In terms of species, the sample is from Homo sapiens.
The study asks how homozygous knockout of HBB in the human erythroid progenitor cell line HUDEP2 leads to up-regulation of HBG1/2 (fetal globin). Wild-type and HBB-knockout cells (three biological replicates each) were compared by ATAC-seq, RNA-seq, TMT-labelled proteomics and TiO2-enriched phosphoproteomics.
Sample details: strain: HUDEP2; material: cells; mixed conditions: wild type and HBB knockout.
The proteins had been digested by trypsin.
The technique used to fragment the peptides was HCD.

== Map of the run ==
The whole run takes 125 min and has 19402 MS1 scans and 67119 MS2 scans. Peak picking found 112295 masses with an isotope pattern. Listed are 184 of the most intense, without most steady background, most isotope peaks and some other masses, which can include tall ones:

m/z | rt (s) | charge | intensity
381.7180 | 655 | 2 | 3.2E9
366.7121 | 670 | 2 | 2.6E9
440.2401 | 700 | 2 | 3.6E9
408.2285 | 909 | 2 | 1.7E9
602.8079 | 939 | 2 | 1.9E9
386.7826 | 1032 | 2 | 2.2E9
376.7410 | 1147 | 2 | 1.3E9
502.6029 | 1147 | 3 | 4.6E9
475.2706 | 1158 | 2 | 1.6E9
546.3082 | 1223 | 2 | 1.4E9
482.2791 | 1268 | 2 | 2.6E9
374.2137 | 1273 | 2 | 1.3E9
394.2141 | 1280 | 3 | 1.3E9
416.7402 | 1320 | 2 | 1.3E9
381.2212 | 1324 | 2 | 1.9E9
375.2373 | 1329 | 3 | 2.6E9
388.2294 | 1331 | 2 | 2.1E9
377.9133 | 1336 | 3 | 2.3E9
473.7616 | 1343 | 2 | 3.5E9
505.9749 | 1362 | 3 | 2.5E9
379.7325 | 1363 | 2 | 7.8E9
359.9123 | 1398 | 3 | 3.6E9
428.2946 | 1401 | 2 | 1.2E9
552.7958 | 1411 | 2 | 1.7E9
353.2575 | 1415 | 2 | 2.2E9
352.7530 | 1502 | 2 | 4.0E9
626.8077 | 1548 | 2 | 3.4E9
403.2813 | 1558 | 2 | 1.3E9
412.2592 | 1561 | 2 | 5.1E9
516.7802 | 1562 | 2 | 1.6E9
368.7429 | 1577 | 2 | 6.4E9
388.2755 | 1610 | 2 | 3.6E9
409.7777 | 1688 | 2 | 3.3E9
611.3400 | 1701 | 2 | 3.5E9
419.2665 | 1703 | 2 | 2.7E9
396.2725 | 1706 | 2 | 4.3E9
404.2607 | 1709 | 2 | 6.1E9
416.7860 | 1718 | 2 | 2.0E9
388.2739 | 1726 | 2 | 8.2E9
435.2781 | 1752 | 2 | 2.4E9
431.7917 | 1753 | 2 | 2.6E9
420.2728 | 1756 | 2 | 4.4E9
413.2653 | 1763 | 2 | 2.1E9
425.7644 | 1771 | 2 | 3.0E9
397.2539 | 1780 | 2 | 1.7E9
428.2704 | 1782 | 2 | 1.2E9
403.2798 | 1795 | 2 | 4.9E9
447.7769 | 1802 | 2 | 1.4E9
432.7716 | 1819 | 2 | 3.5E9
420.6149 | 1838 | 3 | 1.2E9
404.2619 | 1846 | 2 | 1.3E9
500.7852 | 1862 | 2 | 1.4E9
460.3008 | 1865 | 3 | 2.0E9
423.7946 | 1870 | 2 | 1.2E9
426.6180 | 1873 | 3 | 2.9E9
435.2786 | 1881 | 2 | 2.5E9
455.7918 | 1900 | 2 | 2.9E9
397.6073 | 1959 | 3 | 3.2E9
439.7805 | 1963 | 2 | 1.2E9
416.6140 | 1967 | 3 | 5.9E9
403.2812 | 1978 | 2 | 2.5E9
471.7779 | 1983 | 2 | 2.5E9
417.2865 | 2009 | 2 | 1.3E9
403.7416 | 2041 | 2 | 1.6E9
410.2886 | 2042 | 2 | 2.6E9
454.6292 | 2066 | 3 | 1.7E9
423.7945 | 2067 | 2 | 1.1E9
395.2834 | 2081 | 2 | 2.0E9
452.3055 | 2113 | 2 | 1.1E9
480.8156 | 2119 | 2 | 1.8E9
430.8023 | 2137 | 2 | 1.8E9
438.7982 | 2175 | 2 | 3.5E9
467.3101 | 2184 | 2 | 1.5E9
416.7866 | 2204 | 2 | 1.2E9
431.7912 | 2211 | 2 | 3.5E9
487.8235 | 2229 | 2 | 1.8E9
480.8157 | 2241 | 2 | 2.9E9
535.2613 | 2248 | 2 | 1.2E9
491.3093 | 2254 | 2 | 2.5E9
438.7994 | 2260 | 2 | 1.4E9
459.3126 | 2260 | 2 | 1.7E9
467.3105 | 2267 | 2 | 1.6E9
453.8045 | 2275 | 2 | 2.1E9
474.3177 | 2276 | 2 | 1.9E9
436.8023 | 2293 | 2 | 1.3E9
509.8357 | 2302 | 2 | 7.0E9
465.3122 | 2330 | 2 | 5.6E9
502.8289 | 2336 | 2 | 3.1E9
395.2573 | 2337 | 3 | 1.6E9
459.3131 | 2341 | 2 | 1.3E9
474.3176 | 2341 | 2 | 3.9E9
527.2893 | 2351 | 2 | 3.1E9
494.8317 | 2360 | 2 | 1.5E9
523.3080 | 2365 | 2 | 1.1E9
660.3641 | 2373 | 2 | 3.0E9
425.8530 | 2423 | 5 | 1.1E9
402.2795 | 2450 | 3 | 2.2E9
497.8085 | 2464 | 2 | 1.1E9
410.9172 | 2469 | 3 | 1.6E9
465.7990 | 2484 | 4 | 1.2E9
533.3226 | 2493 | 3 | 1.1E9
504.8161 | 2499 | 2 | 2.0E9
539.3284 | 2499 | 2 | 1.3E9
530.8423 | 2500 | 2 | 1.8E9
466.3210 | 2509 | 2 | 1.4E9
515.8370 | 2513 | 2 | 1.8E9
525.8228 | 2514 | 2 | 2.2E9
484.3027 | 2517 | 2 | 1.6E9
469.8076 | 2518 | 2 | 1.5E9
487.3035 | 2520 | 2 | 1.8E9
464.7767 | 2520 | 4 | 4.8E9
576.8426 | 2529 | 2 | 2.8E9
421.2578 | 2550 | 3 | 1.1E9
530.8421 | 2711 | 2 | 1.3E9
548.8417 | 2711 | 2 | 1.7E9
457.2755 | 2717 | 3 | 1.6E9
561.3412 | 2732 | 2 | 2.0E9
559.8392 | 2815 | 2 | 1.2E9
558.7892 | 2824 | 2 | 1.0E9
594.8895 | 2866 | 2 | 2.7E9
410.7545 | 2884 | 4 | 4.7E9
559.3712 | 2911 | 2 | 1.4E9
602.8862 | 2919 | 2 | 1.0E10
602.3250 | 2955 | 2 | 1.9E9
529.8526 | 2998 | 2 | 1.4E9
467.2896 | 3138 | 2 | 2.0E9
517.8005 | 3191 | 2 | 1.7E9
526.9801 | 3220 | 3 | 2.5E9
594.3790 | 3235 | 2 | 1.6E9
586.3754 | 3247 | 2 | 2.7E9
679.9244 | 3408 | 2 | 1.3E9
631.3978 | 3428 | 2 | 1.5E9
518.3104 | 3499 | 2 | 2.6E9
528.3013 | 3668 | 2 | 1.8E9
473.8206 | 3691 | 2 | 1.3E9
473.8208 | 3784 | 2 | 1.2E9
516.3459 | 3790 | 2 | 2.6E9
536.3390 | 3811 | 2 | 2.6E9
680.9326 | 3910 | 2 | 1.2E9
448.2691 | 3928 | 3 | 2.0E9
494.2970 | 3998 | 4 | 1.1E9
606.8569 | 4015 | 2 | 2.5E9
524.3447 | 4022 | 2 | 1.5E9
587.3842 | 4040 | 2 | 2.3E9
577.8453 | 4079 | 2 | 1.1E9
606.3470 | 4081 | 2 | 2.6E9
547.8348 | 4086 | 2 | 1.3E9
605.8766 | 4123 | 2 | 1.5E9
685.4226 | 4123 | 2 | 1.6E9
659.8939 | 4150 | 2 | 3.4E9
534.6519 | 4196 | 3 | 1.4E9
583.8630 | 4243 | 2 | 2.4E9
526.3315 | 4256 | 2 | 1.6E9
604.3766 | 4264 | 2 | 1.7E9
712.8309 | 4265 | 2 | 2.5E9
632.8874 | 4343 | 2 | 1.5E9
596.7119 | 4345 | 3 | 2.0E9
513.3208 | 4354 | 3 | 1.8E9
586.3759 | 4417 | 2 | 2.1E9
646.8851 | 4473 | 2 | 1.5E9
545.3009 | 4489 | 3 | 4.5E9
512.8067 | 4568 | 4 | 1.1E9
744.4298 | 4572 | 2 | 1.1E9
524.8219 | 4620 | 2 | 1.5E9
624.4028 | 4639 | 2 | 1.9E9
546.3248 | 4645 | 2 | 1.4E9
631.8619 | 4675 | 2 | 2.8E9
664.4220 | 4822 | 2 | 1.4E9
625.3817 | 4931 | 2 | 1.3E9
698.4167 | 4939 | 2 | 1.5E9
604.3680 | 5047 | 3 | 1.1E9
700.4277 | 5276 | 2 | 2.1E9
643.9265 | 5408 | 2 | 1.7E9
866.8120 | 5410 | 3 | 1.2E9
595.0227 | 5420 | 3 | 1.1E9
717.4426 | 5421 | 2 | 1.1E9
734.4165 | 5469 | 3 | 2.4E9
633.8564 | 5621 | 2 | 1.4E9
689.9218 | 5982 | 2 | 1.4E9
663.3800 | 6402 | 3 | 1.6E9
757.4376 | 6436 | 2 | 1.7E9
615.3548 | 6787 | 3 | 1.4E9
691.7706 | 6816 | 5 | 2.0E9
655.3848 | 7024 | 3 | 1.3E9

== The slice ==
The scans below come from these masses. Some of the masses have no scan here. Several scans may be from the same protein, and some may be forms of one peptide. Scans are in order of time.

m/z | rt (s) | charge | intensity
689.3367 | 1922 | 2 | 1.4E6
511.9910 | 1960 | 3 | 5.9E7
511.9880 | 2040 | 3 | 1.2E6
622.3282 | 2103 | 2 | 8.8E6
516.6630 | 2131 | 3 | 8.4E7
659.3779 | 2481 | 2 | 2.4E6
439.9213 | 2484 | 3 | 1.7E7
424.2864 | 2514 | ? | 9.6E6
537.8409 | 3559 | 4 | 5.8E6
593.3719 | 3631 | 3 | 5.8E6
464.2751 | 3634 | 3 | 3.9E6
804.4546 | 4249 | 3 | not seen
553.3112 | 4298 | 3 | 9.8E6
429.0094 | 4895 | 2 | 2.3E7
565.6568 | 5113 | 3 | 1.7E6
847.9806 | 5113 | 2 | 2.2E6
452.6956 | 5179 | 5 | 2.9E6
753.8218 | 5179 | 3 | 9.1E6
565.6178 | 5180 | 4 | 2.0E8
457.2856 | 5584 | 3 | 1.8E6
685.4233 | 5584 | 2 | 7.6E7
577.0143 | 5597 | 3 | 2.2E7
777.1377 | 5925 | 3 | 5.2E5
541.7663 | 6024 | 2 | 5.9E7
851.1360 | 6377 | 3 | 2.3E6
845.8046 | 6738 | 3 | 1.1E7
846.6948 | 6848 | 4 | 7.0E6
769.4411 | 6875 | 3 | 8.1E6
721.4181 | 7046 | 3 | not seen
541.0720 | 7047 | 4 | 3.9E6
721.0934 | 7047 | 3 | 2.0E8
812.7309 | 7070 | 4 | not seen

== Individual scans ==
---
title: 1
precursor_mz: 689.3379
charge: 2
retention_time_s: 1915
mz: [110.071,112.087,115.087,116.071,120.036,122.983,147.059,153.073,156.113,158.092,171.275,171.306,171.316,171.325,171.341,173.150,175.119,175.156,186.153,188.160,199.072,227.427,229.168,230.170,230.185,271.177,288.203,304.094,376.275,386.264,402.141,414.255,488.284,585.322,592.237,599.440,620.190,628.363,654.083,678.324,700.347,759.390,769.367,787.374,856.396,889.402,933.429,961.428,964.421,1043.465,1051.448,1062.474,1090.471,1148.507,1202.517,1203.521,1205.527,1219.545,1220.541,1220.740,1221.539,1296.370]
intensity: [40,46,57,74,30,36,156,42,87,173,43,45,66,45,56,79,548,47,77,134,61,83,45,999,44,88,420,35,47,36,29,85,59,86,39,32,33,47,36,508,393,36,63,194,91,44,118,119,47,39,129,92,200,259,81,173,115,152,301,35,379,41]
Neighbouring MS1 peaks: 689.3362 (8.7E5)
Peak annotations:
175.119,y(1) +R
288.203,y(2) +L
678.324,y(5) +SC[+71.0371]E
964.421,y(8) +GND
1051.448,y(9) +S
414.255,b(2) +[+229.1629]-PS
585.322,b(4) +GN
700.347,b(5) +D
787.374,b(6) +S
961.428,b(7) +C[+71.0371]
1090.471,b(8) +E
158.092,y(1)-NH3
271.177,y(2)-NH3
769.367,b(6)-H2O
386.264,a(2)
933.429,a(7)
1062.474,a(8)
112.087,imm R-NH3
230.170,cleaved tag
Putative peptide: [+229.1629]-PSGNDSC[+71.0371]ELR
Posterior probability: 90%
Competing matches: none in contention

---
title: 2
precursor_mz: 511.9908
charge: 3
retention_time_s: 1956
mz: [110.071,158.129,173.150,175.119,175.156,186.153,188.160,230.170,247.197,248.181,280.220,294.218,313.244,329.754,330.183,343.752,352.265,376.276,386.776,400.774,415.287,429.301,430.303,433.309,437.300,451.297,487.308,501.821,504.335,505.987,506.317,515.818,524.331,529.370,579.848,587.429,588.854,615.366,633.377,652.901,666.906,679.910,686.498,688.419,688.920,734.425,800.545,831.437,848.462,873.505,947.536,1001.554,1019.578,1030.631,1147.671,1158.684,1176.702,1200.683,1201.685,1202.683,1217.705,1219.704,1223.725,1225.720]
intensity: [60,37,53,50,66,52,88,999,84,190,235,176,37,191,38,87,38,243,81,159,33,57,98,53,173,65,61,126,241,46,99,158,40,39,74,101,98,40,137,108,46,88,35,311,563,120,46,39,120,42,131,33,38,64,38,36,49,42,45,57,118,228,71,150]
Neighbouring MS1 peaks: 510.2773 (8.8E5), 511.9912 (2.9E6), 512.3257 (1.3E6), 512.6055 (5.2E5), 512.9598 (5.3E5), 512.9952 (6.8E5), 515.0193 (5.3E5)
Peak annotations:
376.276,y(1) +K[TMT6plex]
504.335,y(2) +Q
633.377,y(3) +E
734.425,y(4) +T
848.462,y(5) +N
947.536,y(6) +V
587.429,b(1) +[TMT6plex]-K[TMT6plex]
294.218,b(1)++
686.498,b(2) +V
343.752,b(2)++
800.545,b(3) +N
400.774,b(3)++
451.297,b(4)++ +T
1030.631,b(5) +E
515.818,b(5)++
1158.684,b(6) +Q
579.848,b(6)++
487.308,y(2)-NH3
615.366,y(3)-H2O
831.437,y(5)-NH3
505.987,prec-H2O+++
506.317,prec-NH3+++
230.170,cleaved tag
Putative peptide: [TMT6plex]-K[TMT6plex]VNTEQK[TMT6plex]
Posterior probability: 99%
Competing matches: none in contention

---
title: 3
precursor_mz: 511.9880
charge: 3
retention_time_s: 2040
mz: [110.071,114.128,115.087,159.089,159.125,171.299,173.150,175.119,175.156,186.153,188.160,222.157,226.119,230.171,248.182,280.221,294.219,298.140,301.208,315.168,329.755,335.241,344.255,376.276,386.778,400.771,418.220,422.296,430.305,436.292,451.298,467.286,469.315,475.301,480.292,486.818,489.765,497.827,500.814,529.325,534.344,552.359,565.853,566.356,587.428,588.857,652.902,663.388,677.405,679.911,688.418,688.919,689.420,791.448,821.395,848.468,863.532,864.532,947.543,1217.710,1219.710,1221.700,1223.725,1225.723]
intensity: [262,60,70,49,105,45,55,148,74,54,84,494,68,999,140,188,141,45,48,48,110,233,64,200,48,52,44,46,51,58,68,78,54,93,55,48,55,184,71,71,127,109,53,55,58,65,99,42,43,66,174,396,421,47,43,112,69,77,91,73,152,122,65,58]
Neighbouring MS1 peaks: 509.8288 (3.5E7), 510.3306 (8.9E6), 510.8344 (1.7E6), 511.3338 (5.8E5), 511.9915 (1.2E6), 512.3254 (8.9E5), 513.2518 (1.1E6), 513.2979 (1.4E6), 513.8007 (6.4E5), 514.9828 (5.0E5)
Same precursor as scan 2. Shared peaks include that scan's b(1), b(1)++, b(3)++, b(4)++, y(1), y(5) and y(6).
Peak annotations:
376.276,y(1) +K[TMT6plex]
848.468,y(5)
947.543,y(6) +V
587.428,b(1) +[TMT6plex]-K[TMT6plex]
294.219,b(1)++
400.771,b(3)++ +VN
451.298,b(4)++ +T
335.241,b(2)-NH3++
230.171,cleaved tag
Putative peptide: [TMT6plex]-K[TMT6plex]VNTEQK[TMT6plex]
Posterior probability: 90%
Competing matches: none in contention

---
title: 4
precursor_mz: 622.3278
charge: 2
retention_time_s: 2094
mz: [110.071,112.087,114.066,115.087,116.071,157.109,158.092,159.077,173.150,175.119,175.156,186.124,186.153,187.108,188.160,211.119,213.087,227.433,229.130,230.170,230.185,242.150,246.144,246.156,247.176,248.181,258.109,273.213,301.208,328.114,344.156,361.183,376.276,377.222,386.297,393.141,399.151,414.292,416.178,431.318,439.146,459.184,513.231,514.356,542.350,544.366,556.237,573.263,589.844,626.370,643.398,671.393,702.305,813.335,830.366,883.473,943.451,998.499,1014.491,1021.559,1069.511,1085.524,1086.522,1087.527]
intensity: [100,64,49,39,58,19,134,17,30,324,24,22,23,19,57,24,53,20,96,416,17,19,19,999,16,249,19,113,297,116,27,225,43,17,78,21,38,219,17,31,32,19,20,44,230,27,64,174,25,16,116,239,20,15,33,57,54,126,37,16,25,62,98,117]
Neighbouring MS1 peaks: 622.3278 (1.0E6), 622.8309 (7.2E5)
Peak annotations:
175.119,y(1) +R
246.156,y(2) +A
361.183,y(3) +D
573.263,y(5) +PD
702.305,y(6) +E
830.366,y(7) +Q
943.451,y(8) +I
301.208,b(1) +[TMT6plex]-A
414.292,b(2) +I
542.350,b(3) +Q
671.393,b(4) +E
883.473,b(6) +PD
998.499,b(7) +D
157.109,y(1)-H2O
158.092,y(1)-NH3
229.130,y(2)-NH3
344.156,y(3)-NH3
459.184,y(4)-NH3
556.237,y(5)-NH3
813.335,y(7)-NH3
273.213,a(1)
386.297,a(2)
514.356,a(3)
643.398,a(4)
213.087,int(PD)
242.150,int(IQ)
258.109,int(QE)
328.114,int(PDD)
399.151,int(PDDA)
112.087,imm R-NH3
230.170,cleaved tag
Putative peptide: [TMT6plex]-AIQEPDDAR
Posterior probability: 99%
Competing matches: none in contention

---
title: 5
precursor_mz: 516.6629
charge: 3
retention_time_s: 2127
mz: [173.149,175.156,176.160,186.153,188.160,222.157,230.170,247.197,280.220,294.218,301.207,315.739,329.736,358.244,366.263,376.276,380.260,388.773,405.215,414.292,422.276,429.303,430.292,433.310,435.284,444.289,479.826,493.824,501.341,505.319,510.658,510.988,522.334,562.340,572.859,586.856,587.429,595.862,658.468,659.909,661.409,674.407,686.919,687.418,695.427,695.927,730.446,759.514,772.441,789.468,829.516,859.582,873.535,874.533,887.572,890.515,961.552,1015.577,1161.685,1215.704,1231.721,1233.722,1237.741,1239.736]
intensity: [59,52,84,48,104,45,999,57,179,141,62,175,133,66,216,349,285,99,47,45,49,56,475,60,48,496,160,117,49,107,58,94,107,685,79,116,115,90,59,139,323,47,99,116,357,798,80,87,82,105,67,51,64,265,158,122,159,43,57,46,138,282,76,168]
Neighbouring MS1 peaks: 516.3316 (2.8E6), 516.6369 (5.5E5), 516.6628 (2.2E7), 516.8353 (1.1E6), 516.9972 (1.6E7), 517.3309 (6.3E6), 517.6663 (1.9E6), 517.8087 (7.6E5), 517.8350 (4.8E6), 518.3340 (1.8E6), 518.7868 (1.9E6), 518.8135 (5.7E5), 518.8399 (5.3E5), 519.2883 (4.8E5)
Peak annotations:
376.276,y(1) +K[TMT6plex]
505.319,y(2) +E
562.340,y(3) +G
661.409,y(4) +V
789.468,y(5) +Q
890.515,y(6) +T
961.552,y(7) +A
587.429,b(1) +[TMT6plex]-K[TMT6plex]
294.218,b(1)++
658.468,b(2) +A
329.736,b(2)++
759.514,b(3) +T
380.260,b(3)++
887.572,b(4) +Q
444.289,b(4)++
493.824,b(5)++ +V
522.334,b(6)++ +G
586.856,b(7)++ +E
772.441,y(5)-NH3
435.284,b(4)-H2O++
859.582,a(4)
510.658,prec-H2O+++
510.988,prec-NH3+++
230.170,cleaved tag
Putative peptide: [TMT6plex]-K[TMT6plex]ATQVGEK[TMT6plex]
Posterior probability: 99%
Competing matches: none in contention

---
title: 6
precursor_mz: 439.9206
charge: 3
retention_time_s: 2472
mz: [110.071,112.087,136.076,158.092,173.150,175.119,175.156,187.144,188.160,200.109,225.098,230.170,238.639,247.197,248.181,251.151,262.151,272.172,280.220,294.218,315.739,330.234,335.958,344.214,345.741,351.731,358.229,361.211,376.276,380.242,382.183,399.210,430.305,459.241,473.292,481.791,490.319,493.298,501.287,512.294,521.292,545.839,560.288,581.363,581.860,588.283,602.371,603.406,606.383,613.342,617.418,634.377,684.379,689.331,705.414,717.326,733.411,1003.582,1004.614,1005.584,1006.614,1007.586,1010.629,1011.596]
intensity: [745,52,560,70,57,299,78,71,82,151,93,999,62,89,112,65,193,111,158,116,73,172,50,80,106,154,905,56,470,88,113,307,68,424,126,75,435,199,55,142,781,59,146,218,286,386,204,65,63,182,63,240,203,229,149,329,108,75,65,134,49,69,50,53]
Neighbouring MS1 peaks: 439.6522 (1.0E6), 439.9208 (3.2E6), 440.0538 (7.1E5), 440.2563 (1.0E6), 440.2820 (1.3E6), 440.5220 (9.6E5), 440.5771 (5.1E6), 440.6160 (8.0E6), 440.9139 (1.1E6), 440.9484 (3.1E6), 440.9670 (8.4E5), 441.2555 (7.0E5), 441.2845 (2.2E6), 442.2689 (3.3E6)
Peak annotations:
175.119,y(1) +R
262.151,y(2) +S
399.210,y(3) +H
200.109,y(3)++
512.294,y(4) +I
613.342,y(5) +T
684.379,y(6) +A
358.229,b(1) +[TMT6plex]-Q
521.292,b(2) +Y
634.377,b(3) +I
705.414,b(4) +A
158.092,y(1)-NH3
382.183,y(3)-NH3
330.234,a(1)
493.298,a(2)
606.383,a(3)
225.098,int(HS)
251.151,int(IH)
110.071,imm H
112.087,imm R-NH3
136.076,imm Y
230.170,cleaved tag
Putative peptide: [TMT6plex]-QYIATIHSR
Posterior probability: 99%
Competing matches: none in contention

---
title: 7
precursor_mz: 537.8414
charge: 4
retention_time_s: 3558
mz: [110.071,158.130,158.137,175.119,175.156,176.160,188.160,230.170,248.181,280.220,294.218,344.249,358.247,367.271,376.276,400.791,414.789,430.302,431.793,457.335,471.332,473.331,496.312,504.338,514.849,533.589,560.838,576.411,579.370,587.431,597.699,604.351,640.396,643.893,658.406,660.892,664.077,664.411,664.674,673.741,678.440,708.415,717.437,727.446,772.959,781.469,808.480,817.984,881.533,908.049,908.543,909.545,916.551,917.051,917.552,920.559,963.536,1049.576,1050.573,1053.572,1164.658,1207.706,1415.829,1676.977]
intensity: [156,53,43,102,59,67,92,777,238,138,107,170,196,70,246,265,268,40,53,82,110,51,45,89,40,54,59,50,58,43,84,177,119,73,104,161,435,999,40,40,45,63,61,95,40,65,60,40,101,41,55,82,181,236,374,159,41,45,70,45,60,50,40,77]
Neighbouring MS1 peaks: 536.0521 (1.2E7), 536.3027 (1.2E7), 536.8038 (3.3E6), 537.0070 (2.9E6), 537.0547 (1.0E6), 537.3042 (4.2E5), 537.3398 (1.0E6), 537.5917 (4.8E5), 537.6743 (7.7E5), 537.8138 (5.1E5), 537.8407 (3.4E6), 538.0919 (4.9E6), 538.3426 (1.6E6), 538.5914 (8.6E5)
Peak annotations:
376.276,y(1) +K[TMT6plex]
367.271,y(2)++ +K[TMT6plex]
431.793,y(3)++ +E
496.312,y(4)++ +E
560.838,y(5)++ +E
1207.706,y(6) +S
604.351,y(6)++
660.892,y(7)++ +L
717.437,y(8)++ +L
781.469,y(9)++ +Q
587.431,b(1) +[TMT6plex]-K[TMT6plex]
294.218,b(1)++
358.247,b(2)++ +Q
414.789,b(3)++ +L
471.332,b(4)++ +L
514.849,b(5)++ +S
579.370,b(6)++ +E
643.893,b(7)++ +E
1415.829,b(8) +E
708.415,b(8)++
772.959,y(9)-NH3++
533.589,prec-NH3++++
230.170,cleaved tag
Putative peptide: [TMT6plex]-K[TMT6plex]QLLSEEEK[TMT6plex]K[TMT6plex]
Posterior probability: 99%
Competing matches: none in contention

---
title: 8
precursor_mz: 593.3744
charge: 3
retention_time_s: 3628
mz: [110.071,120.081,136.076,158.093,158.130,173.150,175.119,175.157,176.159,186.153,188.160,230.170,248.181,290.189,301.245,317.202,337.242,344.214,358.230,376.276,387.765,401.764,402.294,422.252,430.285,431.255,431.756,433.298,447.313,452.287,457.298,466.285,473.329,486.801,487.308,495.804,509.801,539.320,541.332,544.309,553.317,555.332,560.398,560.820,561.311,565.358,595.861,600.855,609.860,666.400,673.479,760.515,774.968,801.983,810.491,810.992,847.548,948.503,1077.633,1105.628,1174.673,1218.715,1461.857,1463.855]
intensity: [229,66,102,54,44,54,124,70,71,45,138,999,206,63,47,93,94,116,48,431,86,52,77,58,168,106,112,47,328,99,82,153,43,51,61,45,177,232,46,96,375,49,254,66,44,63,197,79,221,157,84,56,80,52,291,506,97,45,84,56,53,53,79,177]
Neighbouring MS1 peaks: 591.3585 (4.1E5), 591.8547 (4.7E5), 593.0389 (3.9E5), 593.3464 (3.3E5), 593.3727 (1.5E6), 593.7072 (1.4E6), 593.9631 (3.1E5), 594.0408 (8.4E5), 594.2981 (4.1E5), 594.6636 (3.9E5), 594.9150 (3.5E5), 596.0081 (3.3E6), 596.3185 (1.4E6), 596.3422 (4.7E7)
Peak annotations:
376.276,y(1) +K[TMT6plex]
447.313,y(2) +A
560.398,y(3) +L
673.479,y(4) +L
337.242,y(4)++
760.515,y(5) +S
847.548,y(6) +S
1077.633,y(8) +TE
539.320,y(8)++
344.214,b(1) +[TMT6plex]-N
401.764,b(3)++ +K[TMT6plex]T
466.285,b(4)++ +E
509.801,b(5)++ +S
1105.628,b(6) +S
553.317,b(6)++
1218.715,b(7) +L
609.860,b(7)++
666.400,b(8)++ +L
430.285,y(2)-NH3
544.309,b(6)-H2O++
600.855,b(7)-H2O++
230.170,cleaved tag
Putative peptide: [TMT6plex]-NK[TMT6plex]TESSLLAK[TMT6plex]
Posterior probability: 99%
Competing matches: none in contention

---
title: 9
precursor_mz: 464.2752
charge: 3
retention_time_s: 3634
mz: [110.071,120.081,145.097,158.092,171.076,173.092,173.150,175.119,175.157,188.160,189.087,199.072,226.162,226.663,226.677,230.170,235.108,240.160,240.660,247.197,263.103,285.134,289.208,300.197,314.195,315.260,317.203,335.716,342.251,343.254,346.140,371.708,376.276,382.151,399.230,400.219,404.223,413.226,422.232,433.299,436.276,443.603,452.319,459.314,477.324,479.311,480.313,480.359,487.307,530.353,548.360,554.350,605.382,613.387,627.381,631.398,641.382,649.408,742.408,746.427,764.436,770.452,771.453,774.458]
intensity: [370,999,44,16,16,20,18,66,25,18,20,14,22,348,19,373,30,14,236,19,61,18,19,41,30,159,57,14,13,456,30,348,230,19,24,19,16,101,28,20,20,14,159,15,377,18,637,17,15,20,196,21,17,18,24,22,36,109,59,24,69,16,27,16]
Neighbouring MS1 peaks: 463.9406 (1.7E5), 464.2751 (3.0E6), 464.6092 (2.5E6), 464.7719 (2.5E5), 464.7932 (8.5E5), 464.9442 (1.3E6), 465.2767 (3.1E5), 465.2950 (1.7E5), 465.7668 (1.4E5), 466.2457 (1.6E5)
Peak annotations:
376.276,y(1) +K[TMT6plex]
477.324,y(2) +T
548.360,y(3) +A
649.408,y(4) +T
764.436,y(5) +D
343.254,b(1) +[TMT6plex]-L
480.313,b(2) +H
240.660,b(2)++
627.381,b(3) +F
314.195,b(3)++
742.408,b(4) +D
371.708,b(4)++
422.232,b(5)++ +T
459.314,y(2)-H2O
530.353,y(3)-H2O
631.398,y(4)-H2O
746.427,y(5)-H2O
413.226,b(5)-H2O++
315.260,a(1)
452.319,a(2)
145.097,int(TA-CO)
173.092,int(TA)
235.108,int(FD-CO)
263.103,int(FD)
285.134,int(HF)
110.071,imm H
120.081,imm F
230.170,cleaved tag
Putative peptide: [TMT6plex]-LHFDTATK[TMT6plex]
Posterior probability: 99%
Competing matches: none in contention

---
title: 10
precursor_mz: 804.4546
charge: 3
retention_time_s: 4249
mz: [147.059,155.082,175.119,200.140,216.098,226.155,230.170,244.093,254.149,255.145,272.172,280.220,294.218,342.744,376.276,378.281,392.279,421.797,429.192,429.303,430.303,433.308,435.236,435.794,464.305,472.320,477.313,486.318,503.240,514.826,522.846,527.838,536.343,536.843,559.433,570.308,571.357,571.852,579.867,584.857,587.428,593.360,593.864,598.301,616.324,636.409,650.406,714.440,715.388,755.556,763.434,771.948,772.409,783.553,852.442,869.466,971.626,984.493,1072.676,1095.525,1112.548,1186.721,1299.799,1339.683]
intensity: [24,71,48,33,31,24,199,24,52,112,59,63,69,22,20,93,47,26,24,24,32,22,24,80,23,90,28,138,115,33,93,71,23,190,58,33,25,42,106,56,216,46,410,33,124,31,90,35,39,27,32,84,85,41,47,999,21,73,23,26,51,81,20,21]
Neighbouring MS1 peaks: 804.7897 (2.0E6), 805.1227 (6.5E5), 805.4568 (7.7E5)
Peak annotations:
175.119,y(1) +R
272.172,y(2) +P
503.240,y(4) +GC[+71.0371]
616.324,y(5) +L
715.388,y(6) +V
772.409,y(7) +G
869.466,y(8) +P
435.236,y(8)++
984.493,y(9) +D
1112.548,y(10) +Q
1339.683,y(12) +NL
587.428,b(1) +[+229.1629]-K[+229.1629]
294.218,b(1)++
342.744,b(2)++ +P
783.553,b(3) +V
392.279,b(3)++
435.794,b(4)++ +S
971.626,b(5) +T
486.318,b(5)++
1072.676,b(6) +T
536.843,b(6)++
1186.721,b(7) +N
593.864,b(7)++
1299.799,b(8) +L
650.406,b(8)++
714.440,b(9)++ +Q
771.948,b(10)++ +D
255.145,y(2)-NH3
429.192,y(3)-NH3
852.442,y(8)-NH3
1095.525,y(10)-NH3
477.313,b(5)-H2O++
527.838,b(6)-H2O++
584.857,b(7)-H2O++
763.434,b(10)-NH3++
559.433,a(1)
755.556,a(3)
155.082,int(PG)
216.098,int(TN)
244.093,int(QD)
254.149,int(PGV)
598.301,int(PGVLGC[+71.0371])
230.170,cleaved tag
Putative peptide: [+229.1629]-K[+229.1629]PVSTTNLQDPGVLGC[+71.0371]PR
Posterior probability: 90%
Competing matches: none in contention

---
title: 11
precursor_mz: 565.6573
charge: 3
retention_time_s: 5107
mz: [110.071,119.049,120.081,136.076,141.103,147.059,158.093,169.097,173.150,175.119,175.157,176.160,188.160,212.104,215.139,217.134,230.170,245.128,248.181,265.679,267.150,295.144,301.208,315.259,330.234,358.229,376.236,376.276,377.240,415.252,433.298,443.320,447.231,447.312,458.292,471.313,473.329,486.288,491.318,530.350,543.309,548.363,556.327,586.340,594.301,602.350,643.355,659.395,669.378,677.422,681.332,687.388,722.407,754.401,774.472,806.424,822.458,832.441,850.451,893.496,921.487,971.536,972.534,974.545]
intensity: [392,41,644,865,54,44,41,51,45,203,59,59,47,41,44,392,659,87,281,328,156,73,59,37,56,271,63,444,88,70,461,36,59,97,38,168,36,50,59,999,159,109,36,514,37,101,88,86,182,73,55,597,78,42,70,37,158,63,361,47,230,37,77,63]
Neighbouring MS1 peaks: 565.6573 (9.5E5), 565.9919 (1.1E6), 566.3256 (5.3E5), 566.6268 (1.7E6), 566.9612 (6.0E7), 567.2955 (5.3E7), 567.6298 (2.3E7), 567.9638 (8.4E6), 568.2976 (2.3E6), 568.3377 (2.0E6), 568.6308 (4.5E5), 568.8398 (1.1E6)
Peak annotations:
376.276,y(1) +K[TMT6plex]
433.298,y(2) +G
530.350,y(3) +P
265.679,y(3)++
677.422,y(4) +F
774.472,y(5) +P
358.229,b(1) +[TMT6plex]-Q
471.313,b(2) +L
586.340,b(3) +D
687.388,b(4) +T
850.451,b(5) +Y
921.487,b(6) +A
832.441,b(5)-H2O
330.234,a(1)
443.320,a(2)
659.395,a(4)
822.458,a(5)
893.496,a(6)
141.103,int(AP-CO)
169.097,int(AP)
217.134,int(PF-CO)
245.128,int(PF)
120.081,imm F
136.076,imm Y
230.170,cleaved tag
Putative peptide: [TMT6plex]-QLDTYAPFPGK[TMT6plex]
Posterior probability: 99%
Competing matches: none in contention

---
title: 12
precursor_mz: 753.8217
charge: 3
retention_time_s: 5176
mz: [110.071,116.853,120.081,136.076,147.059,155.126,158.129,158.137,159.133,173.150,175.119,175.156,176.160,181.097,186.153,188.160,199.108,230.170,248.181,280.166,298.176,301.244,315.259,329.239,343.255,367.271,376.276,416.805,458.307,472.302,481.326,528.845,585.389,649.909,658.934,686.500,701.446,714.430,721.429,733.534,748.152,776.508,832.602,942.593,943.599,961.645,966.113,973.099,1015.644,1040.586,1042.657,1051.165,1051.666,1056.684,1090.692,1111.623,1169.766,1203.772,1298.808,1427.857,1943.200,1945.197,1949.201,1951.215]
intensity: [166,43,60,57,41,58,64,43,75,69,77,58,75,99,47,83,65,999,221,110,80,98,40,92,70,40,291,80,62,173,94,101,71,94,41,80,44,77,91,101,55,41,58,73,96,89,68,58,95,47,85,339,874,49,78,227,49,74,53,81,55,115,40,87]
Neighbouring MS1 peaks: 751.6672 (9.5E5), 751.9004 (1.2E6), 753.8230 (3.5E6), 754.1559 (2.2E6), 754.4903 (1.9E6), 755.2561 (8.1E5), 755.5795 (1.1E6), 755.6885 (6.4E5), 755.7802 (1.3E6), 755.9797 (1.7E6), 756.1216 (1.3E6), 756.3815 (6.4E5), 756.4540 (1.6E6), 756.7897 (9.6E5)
Peak annotations:
376.276,y(1) +K[TMT6plex]
733.534,y(2) +K[TMT6plex]
367.271,y(2)++
832.602,y(3) +V
416.805,y(3)++
961.645,y(4) +E
481.326,y(4)++
1090.692,y(5) +E
1203.772,y(6) +L
658.934,y(7)++ +L
966.113,y(10)++ +K[TMT6plex]QE
329.239,b(1) +[TMT6plex]-V
686.500,b(2) +K[TMT6plex]
943.599,b(4) +QE
472.302,b(4)++
1056.684,b(5) +L
528.845,b(5)++
1169.766,b(6) +L
585.389,b(6)++
1298.808,b(7) +E
649.909,b(7)++
1427.857,b(8) +E
714.430,b(8)++
942.593,b(10)++ +VK[TMT6plex]
301.244,a(1)
748.152,prec-NH3+++
230.170,cleaved tag
Putative peptide: [TMT6plex]-VK[TMT6plex]QELLEEVK[TMT6plex]K[TMT6plex]
Posterior probability: 99%
Competing matches: none in contention

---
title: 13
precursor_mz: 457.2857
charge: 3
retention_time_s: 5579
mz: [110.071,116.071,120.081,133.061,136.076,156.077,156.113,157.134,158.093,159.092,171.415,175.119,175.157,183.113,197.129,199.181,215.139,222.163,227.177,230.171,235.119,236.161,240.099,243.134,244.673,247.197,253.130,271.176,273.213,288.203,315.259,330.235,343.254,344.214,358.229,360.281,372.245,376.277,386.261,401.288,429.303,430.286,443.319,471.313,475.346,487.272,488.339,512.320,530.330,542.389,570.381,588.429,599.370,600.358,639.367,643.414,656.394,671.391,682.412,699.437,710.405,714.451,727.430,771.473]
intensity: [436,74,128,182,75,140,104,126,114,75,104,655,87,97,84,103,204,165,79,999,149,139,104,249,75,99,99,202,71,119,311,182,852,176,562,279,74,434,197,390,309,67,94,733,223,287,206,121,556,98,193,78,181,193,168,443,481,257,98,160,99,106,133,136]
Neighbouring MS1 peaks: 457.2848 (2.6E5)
Peak annotations:
175.119,y(1) +R
288.203,y(2) +L
401.288,y(3) +L
530.330,y(4) +E
643.414,y(5) +L
714.451,y(6) +A
771.473,y(7) +G
343.254,b(1) +[TMT6plex]-I
471.313,b(2) +Q
599.370,b(3) +Q
656.394,b(4) +G
727.430,b(5) +A
158.093,y(1)-NH3
271.176,y(2)-NH3
512.320,y(4)-H2O
639.367,b(4)-NH3
710.405,b(5)-NH3
315.259,a(1)
443.319,a(2)
699.437,a(5)
199.181,int(LL-CO)
215.139,int(LE-CO)
227.177,int(LL)
243.134,int(LE)
230.171,cleaved tag
Putative peptide: [TMT6plex]-IQQGALELLR
Posterior probability: 99%
Competing matches: none in contention

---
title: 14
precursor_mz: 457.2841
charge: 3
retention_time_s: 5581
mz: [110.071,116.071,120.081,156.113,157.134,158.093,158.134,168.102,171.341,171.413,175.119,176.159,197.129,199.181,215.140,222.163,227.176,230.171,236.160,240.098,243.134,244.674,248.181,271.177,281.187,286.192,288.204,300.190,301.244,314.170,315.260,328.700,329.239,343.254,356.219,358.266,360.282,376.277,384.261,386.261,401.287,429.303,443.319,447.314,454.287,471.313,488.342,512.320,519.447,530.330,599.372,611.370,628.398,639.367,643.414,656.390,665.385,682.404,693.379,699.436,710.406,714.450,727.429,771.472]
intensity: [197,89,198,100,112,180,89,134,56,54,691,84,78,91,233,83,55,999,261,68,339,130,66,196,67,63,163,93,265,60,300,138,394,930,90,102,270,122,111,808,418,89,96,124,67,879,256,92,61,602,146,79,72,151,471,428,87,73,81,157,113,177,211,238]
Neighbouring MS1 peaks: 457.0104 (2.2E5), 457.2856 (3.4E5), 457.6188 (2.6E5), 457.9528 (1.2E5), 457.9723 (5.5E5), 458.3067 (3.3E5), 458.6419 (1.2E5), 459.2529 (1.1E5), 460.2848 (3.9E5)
The same precursor as scan 13 and at about the same time. Shared peaks include that scan's b(5), y(1), y(2), y(3), y(4), y(5), y(6) and y(7).
Peak annotations:
175.119,y(1) +R
288.204,y(2) +L
401.287,y(3) +L
530.330,y(4) +E
643.414,y(5) +L
714.450,y(6) +A
771.472,y(7) +G
343.254,b(1) +[TMT6plex]-I
471.313,b(2) +Q
599.372,b(3) +Q
656.390,b(4) +G
727.429,b(5) +A
158.093,y(1)-NH3
271.177,y(2)-NH3
384.261,y(3)-NH3
512.320,y(4)-H2O
454.287,b(2)-NH3
639.367,b(4)-NH3
710.406,b(5)-NH3
315.260,a(1)
443.319,a(2)
628.398,a(4)
699.436,a(5)
199.181,int(LL-CO)
215.140,int(LE-CO)
227.176,int(LL)
243.134,int(LE)
314.170,int(ALE)
356.219,int(LEL)
230.171,cleaved tag
Putative peptide: [TMT6plex]-IQQGALELLR
Posterior probability: 99%
Competing matches: none in contention

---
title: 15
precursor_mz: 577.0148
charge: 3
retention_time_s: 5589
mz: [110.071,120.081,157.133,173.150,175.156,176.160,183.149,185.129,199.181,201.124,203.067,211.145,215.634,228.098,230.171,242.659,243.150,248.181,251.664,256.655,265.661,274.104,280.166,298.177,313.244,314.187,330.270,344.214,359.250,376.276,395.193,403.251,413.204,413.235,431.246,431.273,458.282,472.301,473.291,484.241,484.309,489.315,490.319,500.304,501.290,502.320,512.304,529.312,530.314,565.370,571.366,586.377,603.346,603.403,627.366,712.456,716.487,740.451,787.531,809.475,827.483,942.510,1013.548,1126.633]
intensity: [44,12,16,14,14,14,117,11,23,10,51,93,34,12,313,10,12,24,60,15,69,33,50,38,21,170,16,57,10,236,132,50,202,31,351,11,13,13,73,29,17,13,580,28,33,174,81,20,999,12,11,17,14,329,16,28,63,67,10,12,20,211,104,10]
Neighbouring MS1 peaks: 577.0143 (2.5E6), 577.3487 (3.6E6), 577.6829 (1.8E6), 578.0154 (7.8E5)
Peak annotations:
376.276,y(1) +K[TMT6plex]
490.319,y(2) +N
603.403,y(3) +L
716.487,y(4) +L
787.531,y(5) +A
344.214,b(1) +[TMT6plex]-N
431.246,b(2) +S
530.314,b(3) +V
627.366,b(4) +P
740.451,b(5) +L
827.483,b(6) +S
942.510,b(7) +D
1013.548,b(8) +A
1126.633,b(9) +L
359.250,y(1)-NH3
473.291,y(2)-NH3
586.377,y(3)-NH3
413.235,b(2)-H2O
512.304,b(3)-H2O
809.475,b(6)-H2O
403.251,a(2)
502.320,a(3)
712.456,a(5)
157.133,int(AL-CO)
183.149,int(PL-CO)
185.129,int(AL)
201.124,int(LS)
203.067,int(SD)
211.145,int(PL)
274.104,int(SDA)
280.166,int(PLS-H2O)
298.177,int(PLS)
413.204,int(PLSD)
484.241,int(PLSDA)
230.171,cleaved tag
Putative peptide: [TMT6plex]-NSVPLSDALLNK[TMT6plex]
Posterior probability: 99%
Competing matches: none in contention

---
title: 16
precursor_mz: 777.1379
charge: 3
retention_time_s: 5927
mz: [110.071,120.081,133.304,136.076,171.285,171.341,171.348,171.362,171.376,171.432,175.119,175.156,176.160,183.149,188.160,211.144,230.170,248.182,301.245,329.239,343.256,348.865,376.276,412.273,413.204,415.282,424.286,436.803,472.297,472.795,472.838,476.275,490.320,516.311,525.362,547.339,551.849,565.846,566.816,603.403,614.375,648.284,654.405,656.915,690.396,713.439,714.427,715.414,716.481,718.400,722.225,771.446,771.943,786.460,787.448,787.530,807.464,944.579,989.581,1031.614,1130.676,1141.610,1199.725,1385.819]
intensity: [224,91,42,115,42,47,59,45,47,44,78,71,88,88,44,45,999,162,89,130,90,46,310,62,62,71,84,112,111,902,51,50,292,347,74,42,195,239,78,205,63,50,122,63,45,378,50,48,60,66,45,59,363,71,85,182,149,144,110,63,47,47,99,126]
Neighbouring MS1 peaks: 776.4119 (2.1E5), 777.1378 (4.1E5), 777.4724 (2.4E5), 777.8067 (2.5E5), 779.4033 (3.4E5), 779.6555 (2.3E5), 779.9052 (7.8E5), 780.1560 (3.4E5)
Compared with scan 15, this peptide measures about 600.37 Da heavier. The peaks in common include that scan's y(1), y(2), y(3), y(4) and y(5). Moved by the same mass: scan 15's b(1) to 944.579 (b(4) here), b(2) to 1031.614 (b(5) here), b(3) to 1130.676 (b(6) here).
Peak annotations:
376.276,y(1) +K[TMT6plex]
490.320,y(2) +N
603.403,y(3) +L
716.481,y(4) +L
787.530,y(5) +A
989.581,y(7) +SD
1199.725,y(9) +PL
1385.819,y(11) +SV
343.256,b(1) +[TMT6plex]-L
472.297,b(2) +E
415.282,b(3)++ +K[TMT6plex]
944.579,b(4) +N[Deamidated]
472.795,b(4)++
1031.614,b(5) +S
516.311,b(5)++
1130.676,b(6) +V
565.846,b(6)++
614.375,b(7)++ +P
714.427,b(9)++ +LS
771.943,b(10)++ +D
807.464,b(11)++ +A
183.149,int(PL-CO)
211.144,int(PL)
413.204,int(PLSD)
230.170,cleaved tag
Putative peptide: [TMT6plex]-LEK[TMT6plex]N[Deamidated]SVPLSDALLNK[TMT6plex]
Posterior probability: 99%
Competing matches: none in contention

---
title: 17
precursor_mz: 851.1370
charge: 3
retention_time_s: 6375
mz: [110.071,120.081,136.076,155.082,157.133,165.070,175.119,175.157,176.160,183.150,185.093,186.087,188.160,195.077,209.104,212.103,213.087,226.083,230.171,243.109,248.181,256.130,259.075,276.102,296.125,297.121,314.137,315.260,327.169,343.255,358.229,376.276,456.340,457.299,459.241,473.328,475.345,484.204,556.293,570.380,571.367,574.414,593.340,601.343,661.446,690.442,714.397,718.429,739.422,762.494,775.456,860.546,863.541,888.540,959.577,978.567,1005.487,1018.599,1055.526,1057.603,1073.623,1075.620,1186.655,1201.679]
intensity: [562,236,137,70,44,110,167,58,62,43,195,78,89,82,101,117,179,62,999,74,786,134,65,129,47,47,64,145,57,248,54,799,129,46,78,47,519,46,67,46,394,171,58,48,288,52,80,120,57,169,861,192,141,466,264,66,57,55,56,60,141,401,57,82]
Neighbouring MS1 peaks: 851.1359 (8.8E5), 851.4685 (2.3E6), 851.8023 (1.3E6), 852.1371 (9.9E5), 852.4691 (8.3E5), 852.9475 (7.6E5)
Peak annotations:
376.276,y(1) +K[TMT6plex]
475.345,y(2) +V
574.414,y(3) +V
661.446,y(4) +S
762.494,y(5) +T
863.541,y(6) +T
978.567,y(7) +D
1075.620,y(8) +P
343.255,b(1) +[TMT6plex]-L
456.340,b(2) +I
571.367,b(3) +D
718.429,b(4) +F
775.456,b(5) +G
888.540,b(6) +I
959.577,b(7) +A
1073.623,b(8) +N
1201.679,b(9) +Q
1057.603,y(8)-H2O
1186.655,y(9)-NH3
593.340,y(9)-H2O++
315.260,a(1)
690.442,a(4)
860.546,a(6)
185.093,int(PD-CO)
186.087,int(AN)
213.087,int(PD)
243.109,int(NQ)
276.102,int(QM[Oxidation])
296.125,int(PDT-H2O)
314.137,int(PDT)
120.081,imm F
230.171,cleaved tag
Putative peptide: [TMT6plex]-LIDFGIANQM[Oxidation]QPDTTSVVK[TMT6plex]
Posterior probability: 99%
Competing matches: none in contention

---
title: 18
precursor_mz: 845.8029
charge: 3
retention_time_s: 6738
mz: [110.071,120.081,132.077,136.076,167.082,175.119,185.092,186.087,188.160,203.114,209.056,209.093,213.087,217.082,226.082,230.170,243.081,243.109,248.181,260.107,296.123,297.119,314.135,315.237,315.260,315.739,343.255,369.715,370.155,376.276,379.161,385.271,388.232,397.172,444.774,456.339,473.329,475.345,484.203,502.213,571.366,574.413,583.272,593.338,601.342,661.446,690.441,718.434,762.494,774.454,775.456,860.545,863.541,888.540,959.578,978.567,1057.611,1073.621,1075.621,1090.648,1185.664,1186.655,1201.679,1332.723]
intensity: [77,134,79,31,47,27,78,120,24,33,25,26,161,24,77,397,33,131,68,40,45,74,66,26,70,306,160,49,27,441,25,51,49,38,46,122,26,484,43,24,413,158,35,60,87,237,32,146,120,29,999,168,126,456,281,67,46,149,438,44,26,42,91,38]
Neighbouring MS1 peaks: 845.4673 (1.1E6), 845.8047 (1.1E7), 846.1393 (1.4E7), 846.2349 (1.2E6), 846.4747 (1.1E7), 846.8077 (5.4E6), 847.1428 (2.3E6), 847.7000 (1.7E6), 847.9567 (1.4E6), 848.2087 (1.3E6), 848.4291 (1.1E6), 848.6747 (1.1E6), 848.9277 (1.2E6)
Against scan 17, the neutral mass is about 16.00 Da lighter. The peaks in common include that scan's y(1), y(2), y(3), y(4), y(5), y(6), y(7) and y(8).
Peak annotations:
376.276,y(1) +K[TMT6plex]
475.345,y(2) +V
574.413,y(3) +V
661.446,y(4) +S
762.494,y(5) +T
863.541,y(6) +T
978.567,y(7) +D
1075.621,y(8) +P
343.255,b(1) +[TMT6plex]-L
456.339,b(2) +I
571.366,b(3) +D
718.434,b(4) +F
775.456,b(5) +G
888.540,b(6) +I
959.578,b(7) +A
1073.621,b(8) +N
1201.679,b(9) +Q
1332.723,b(10) +M
1057.611,y(8)-H2O
1185.664,y(9)-H2O
1186.655,y(9)-NH3
593.338,y(9)-H2O++
315.260,a(1)
690.441,a(4)
860.545,a(6)
185.092,int(PD-CO)
186.087,int(AN)
213.087,int(PD)
217.082,int(DT)
243.109,int(NQ)
260.107,int(QM)
296.123,int(PDT-H2O)
314.135,int(PDT)
502.213,int(PDTTS)
120.081,imm F
230.170,cleaved tag
Putative peptide: [TMT6plex]-LIDFGIANQMQPDTTSVVK[TMT6plex]
Posterior probability: 99%
Competing matches: none in contention

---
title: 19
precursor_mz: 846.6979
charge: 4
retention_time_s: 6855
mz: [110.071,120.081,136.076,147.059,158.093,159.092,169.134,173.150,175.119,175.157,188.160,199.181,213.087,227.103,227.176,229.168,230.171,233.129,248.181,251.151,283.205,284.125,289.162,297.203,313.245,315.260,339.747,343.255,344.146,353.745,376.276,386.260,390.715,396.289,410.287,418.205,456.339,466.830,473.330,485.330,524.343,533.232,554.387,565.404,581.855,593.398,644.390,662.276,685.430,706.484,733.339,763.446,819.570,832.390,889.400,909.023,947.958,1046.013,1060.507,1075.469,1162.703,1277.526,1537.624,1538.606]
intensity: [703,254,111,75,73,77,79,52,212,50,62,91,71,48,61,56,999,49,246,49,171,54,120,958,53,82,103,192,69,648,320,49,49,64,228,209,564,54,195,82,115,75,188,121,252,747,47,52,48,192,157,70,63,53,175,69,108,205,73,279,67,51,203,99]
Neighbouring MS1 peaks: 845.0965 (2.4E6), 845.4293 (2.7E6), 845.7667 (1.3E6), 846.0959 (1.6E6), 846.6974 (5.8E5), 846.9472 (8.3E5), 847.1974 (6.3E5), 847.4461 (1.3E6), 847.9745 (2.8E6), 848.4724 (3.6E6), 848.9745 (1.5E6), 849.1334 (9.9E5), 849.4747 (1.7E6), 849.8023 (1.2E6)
Peak annotations:
175.119,y(1) +R
289.162,y(2) +N
418.205,y(3) +E
533.232,y(4) +D
662.276,y(5) +E
889.400,y(8) +GGI
1075.469,y(10) +GE
1277.526,y(12) +SD
947.958,y(15)++ +K[TMT6plex]PY
1046.013,y(17)++ +PV
343.255,b(1) +[TMT6plex]-L
456.339,b(2) +L
593.398,b(3) +H
297.203,b(3)++
706.484,b(4) +L
353.745,b(4)++
819.570,b(5) +L
410.287,b(5)++
466.830,b(6)++ +L
524.343,b(7)++ +D
1162.703,b(8) +D
581.855,b(8)++
158.093,y(1)-NH3
315.260,a(1)
565.404,a(3)
199.181,int(LL-CO)
227.176,int(LL)
251.151,int(LH)
344.146,int(LDD)
554.387,int(PVK[TMT6plex])
685.430,int(MPVK[TMT6plex])
110.071,imm H
136.076,imm Y
230.171,cleaved tag
Putative peptide: [TMT6plex]-LLHLLLDDMPVK[TMT6plex]PYSDGEGGIEDENR
Posterior probability: 99%
Competing matches: none in contention

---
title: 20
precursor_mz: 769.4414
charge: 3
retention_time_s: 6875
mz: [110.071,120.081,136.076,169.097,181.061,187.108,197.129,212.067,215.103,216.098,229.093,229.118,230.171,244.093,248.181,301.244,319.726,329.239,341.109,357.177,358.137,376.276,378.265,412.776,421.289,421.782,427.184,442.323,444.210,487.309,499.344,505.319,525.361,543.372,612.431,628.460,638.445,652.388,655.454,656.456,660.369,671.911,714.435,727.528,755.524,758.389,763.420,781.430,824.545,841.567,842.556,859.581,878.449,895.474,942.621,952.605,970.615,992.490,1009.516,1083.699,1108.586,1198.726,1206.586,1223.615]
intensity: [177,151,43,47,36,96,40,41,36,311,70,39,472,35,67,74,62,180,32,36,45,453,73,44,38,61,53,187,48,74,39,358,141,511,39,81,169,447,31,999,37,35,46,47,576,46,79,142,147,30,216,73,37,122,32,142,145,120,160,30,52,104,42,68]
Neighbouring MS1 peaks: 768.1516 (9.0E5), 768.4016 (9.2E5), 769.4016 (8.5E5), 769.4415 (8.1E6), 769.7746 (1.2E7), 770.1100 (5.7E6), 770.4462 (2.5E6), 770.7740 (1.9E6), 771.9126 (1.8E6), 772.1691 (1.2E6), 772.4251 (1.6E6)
Peak annotations:
376.276,y(1) +K[TMT6plex]
505.319,y(2) +E
652.388,y(3) +F
781.430,y(4) +E
895.474,y(5) +N
1009.516,y(6) +N
1108.586,y(7) +V
1223.615,y(8) +D
329.239,b(1) +[TMT6plex]-V
442.323,b(2) +L
543.372,b(3) +T
656.456,b(4) +L
755.524,b(5) +V
842.556,b(6) +S
970.615,b(7) +Q
1083.699,b(8) +I
1198.726,b(9) +D
487.309,y(2)-H2O
763.420,y(4)-H2O
878.449,y(5)-NH3
992.490,y(6)-NH3
1206.586,y(8)-NH3
525.361,b(3)-H2O
638.445,b(4)-H2O
824.545,b(6)-H2O
952.605,b(7)-H2O
301.244,a(1)
628.460,a(4)
727.528,a(5)
942.621,a(7)
169.097,int(VS-H2O)
187.108,int(VS)
215.103,int(DV)
216.098,int(SQ)
229.093,int(NN)
229.118,int(ID)
244.093,int(NE)
357.177,int(QID)
358.137,int(NNE)
444.210,int(SQID)
120.081,imm F
230.171,cleaved tag
Putative peptide: [TMT6plex]-VLTLVSQIDVNNEFEK[TMT6plex]
Posterior probability: 99%
Competing matches: none in contention

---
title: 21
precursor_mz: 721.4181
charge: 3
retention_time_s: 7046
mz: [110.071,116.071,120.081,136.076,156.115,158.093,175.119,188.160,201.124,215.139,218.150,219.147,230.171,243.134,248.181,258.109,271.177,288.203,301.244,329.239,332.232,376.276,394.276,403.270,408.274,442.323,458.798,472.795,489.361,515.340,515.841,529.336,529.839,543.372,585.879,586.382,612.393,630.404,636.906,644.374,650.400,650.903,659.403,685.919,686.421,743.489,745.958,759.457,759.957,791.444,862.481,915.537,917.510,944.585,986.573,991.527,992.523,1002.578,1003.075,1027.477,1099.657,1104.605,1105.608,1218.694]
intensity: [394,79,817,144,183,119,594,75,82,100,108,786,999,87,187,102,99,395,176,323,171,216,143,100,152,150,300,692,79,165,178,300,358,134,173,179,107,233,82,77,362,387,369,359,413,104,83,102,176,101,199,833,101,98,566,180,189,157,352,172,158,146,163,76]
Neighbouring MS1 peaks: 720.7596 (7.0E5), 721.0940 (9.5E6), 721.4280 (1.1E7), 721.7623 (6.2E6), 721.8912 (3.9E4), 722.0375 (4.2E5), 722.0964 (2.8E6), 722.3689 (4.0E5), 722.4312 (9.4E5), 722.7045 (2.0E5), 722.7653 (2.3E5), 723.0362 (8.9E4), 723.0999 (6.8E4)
Peak annotations:
175.119,y(1) +R
288.203,y(2) +L
644.374,y(5) +VQE
791.444,y(6) +F
862.481,y(7) +A
991.527,y(8) +E
1104.605,y(9) +I
329.239,b(1) +[TMT6plex]-V
408.274,b(3)++ +K[TMT6plex]E
944.585,b(4) +E
472.795,b(4)++
529.336,b(5)++ +I
585.879,b(6)++ +I
650.400,b(7)++ +E
685.919,b(8)++ +A
759.457,b(9)++ +F
158.093,y(1)-NH3
271.177,y(2)-NH3
301.244,a(1)
120.081,imm F
230.171,cleaved tag
529.839,b(5)++ iso1
586.382,b(6)++ iso1
650.903,b(7)++ iso1
686.421,b(8)++ iso1
759.957,b(9)++ iso1
992.523,y(8) iso1
1105.608,y(9) iso1
Putative peptide: [TMT6plex]-VK[TMT6plex]EEIIEAFVQELR via the M+1 peak
Posterior probability: 90%
Competing matches: none in contention

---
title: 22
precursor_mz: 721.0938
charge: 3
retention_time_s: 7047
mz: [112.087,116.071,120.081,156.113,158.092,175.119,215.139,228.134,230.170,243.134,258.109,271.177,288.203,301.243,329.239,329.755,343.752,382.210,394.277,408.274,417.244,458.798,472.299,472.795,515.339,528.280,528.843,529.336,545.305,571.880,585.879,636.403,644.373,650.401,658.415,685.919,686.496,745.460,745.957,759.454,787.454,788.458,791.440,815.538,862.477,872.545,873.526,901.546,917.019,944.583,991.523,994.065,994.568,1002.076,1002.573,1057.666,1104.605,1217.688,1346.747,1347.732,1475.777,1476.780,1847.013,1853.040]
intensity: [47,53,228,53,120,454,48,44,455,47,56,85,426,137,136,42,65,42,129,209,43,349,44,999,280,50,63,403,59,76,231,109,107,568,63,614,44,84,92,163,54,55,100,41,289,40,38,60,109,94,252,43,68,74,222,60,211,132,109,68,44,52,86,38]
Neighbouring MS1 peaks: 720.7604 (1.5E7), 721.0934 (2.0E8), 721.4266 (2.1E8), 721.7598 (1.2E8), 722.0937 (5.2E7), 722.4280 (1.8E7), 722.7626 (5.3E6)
Peak annotations:
175.119,y(1) +R
288.203,y(2) +L
417.244,y(3) +E
545.305,y(4) +Q
644.373,y(5) +V
791.440,y(6) +F
862.477,y(7) +A
991.523,y(8) +E
1104.605,y(9) +I
1217.688,y(10) +I
1475.777,y(12) +EE
917.019,y(13)++ +K[TMT6plex]
329.239,b(1) +[TMT6plex]-V
686.496,b(2) +K[TMT6plex]
343.752,b(2)++
815.538,b(3) +E
408.274,b(3)++
944.583,b(4) +E
472.795,b(4)++
1057.666,b(5) +I
529.336,b(5)++
585.879,b(6)++ +I
650.401,b(7)++ +E
685.919,b(8)++ +A
759.454,b(9)++ +F
158.092,y(1)-NH3
271.177,y(2)-NH3
528.280,y(4)-NH3
301.243,a(1)
215.139,int(EI-CO)
228.134,int(VQ)
243.134,int(EI)
258.109,int(QE)
112.087,imm R-NH3
120.081,imm F
230.170,cleaved tag
1476.780,y(12) iso1
Putative peptide: [TMT6plex]-VK[TMT6plex]EEIIEAFVQELR
Posterior probability: 99%
Competing matches: none in contention

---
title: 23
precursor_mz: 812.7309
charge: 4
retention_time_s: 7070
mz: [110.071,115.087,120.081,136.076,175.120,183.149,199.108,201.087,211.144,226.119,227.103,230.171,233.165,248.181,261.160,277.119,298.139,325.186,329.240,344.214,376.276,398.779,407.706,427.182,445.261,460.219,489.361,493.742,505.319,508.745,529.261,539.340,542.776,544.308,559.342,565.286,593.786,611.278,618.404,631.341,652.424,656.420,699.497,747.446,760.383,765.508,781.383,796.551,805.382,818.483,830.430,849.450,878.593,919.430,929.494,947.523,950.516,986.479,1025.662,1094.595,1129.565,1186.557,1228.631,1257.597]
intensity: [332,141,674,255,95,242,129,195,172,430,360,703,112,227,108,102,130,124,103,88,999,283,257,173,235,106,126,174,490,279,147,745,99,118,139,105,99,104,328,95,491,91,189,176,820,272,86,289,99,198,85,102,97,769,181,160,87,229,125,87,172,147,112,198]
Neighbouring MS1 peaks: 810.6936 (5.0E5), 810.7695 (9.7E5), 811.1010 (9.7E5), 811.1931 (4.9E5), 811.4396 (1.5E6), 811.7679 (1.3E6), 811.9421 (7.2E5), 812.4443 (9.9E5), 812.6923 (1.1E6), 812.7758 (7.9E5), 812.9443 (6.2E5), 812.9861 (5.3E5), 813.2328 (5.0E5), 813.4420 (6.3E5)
Peak annotations:
376.276,y(1) +K[TMT6plex]
489.361,y(2) +L
699.497,y(4) +PL
796.551,y(5) +P
398.779,y(5)++
618.404,y(9)++
329.240,b(1) +[TMT6plex]-V
656.420,b(4) +LVD
950.516,b(15)++
230.171,cleaved tag
Putative peptide: [TMT6plex]-VLVDSLVEDDRTLQSLLTPQPPLLK[TMT6plex]
Posterior probability: 90%
Competing matches: none in contention

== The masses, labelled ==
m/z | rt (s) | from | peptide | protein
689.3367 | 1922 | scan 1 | [+229.1629]-PSGNDSC[+71.0371]ELR | TTK
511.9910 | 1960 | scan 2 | [TMT6plex]-K[TMT6plex]VNTEQK[TMT6plex] | TTK
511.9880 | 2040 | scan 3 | [TMT6plex]-K[TMT6plex]VNTEQK[TMT6plex] | TTK
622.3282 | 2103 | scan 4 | [TMT6plex]-AIQEPDDAR | TTK
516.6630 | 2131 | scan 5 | [TMT6plex]-K[TMT6plex]ATQVGEK[TMT6plex] | VASP
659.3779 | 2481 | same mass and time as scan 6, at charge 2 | [TMT6plex]-QYIATIHSR | NUP205
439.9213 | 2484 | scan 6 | [TMT6plex]-QYIATIHSR | NUP205
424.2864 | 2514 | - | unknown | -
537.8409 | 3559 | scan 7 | [TMT6plex]-K[TMT6plex]QLLSEEEK[TMT6plex]K[TMT6plex] | TTK
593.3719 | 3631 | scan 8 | [TMT6plex]-NK[TMT6plex]TESSLLAK[TMT6plex] | TTK
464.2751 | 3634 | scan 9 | [TMT6plex]-LHFDTATK[TMT6plex] | NUP205
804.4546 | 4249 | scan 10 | [+229.1629]-K[+229.1629]PVSTTNLQDPGVLGC[+71.0371]PR | NUP205
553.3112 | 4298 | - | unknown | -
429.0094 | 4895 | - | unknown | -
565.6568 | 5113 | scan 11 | [TMT6plex]-QLDTYAPFPGK[TMT6plex] | NUP205
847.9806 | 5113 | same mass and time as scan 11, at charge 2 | [TMT6plex]-QLDTYAPFPGK[TMT6plex] | NUP205
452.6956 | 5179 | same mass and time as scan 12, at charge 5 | [TMT6plex]-VK[TMT6plex]QELLEEVK[TMT6plex]K[TMT6plex] | VASP
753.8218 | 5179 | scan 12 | [TMT6plex]-VK[TMT6plex]QELLEEVK[TMT6plex]K[TMT6plex] | VASP
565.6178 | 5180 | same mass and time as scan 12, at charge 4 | [TMT6plex]-VK[TMT6plex]QELLEEVK[TMT6plex]K[TMT6plex] | VASP
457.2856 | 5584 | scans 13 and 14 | [TMT6plex]-IQQGALELLR | NUP205
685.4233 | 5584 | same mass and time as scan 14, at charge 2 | [TMT6plex]-IQQGALELLR | NUP205
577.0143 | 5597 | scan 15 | [TMT6plex]-NSVPLSDALLNK[TMT6plex] | TTK
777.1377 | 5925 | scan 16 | [TMT6plex]-LEK[TMT6plex]N[Deamidated]SVPLSDALLNK[TMT6plex] | TTK
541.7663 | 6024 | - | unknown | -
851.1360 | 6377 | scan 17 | [TMT6plex]-LIDFGIANQM[Oxidation]QPDTTSVVK[TMT6plex] | TTK
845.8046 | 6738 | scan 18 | [TMT6plex]-LIDFGIANQMQPDTTSVVK[TMT6plex] | TTK
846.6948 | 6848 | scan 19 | [TMT6plex]-LLHLLLDDMPVK[TMT6plex]PYSDGEGGIEDENR | NUP205
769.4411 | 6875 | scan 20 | [TMT6plex]-VLTLVSQIDVNNEFEK[TMT6plex] | NUP205
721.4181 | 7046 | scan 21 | [TMT6plex]-VK[TMT6plex]EEIIEAFVQELR via the M+1 peak | VASP
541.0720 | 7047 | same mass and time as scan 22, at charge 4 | [TMT6plex]-VK[TMT6plex]EEIIEAFVQELR | VASP
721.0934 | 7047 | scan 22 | [TMT6plex]-VK[TMT6plex]EEIIEAFVQELR | VASP
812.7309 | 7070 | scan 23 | [TMT6plex]-VLVDSLVEDDRTLQSLLTPQPPLLK[TMT6plex] | NUP205

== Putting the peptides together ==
- Scans 1, 2, 3, 4, 7, 8, 15, 16, 17 and 18: 8 peptides of Dual specificity protein kinase TTK (TTK, P33981). These scans cover residues 72-86, 121-129, 192-201, 316-325, 358-367, 415-421 and 662-680 of its 857 residues.
- Scans 5, 12, 21 and 22: 3 peptides of Vasodilator-stimulated phosphoprotein (VASP, P50552). These scans cover residues 276-283, 347-357 and 362-375 of its 380 residues.
- Scans 6, 9, 10, 11, 13, 14, 19, 20 and 23: 8 peptides of Nuclear pore complex protein Nup205 (NUP205, Q92621). These scans cover residues 186-201, 305-313, 829-839, 1013-1030, 1139-1164, 1170-1177, 1524-1548 and 1566-1575 of its 2012 residues.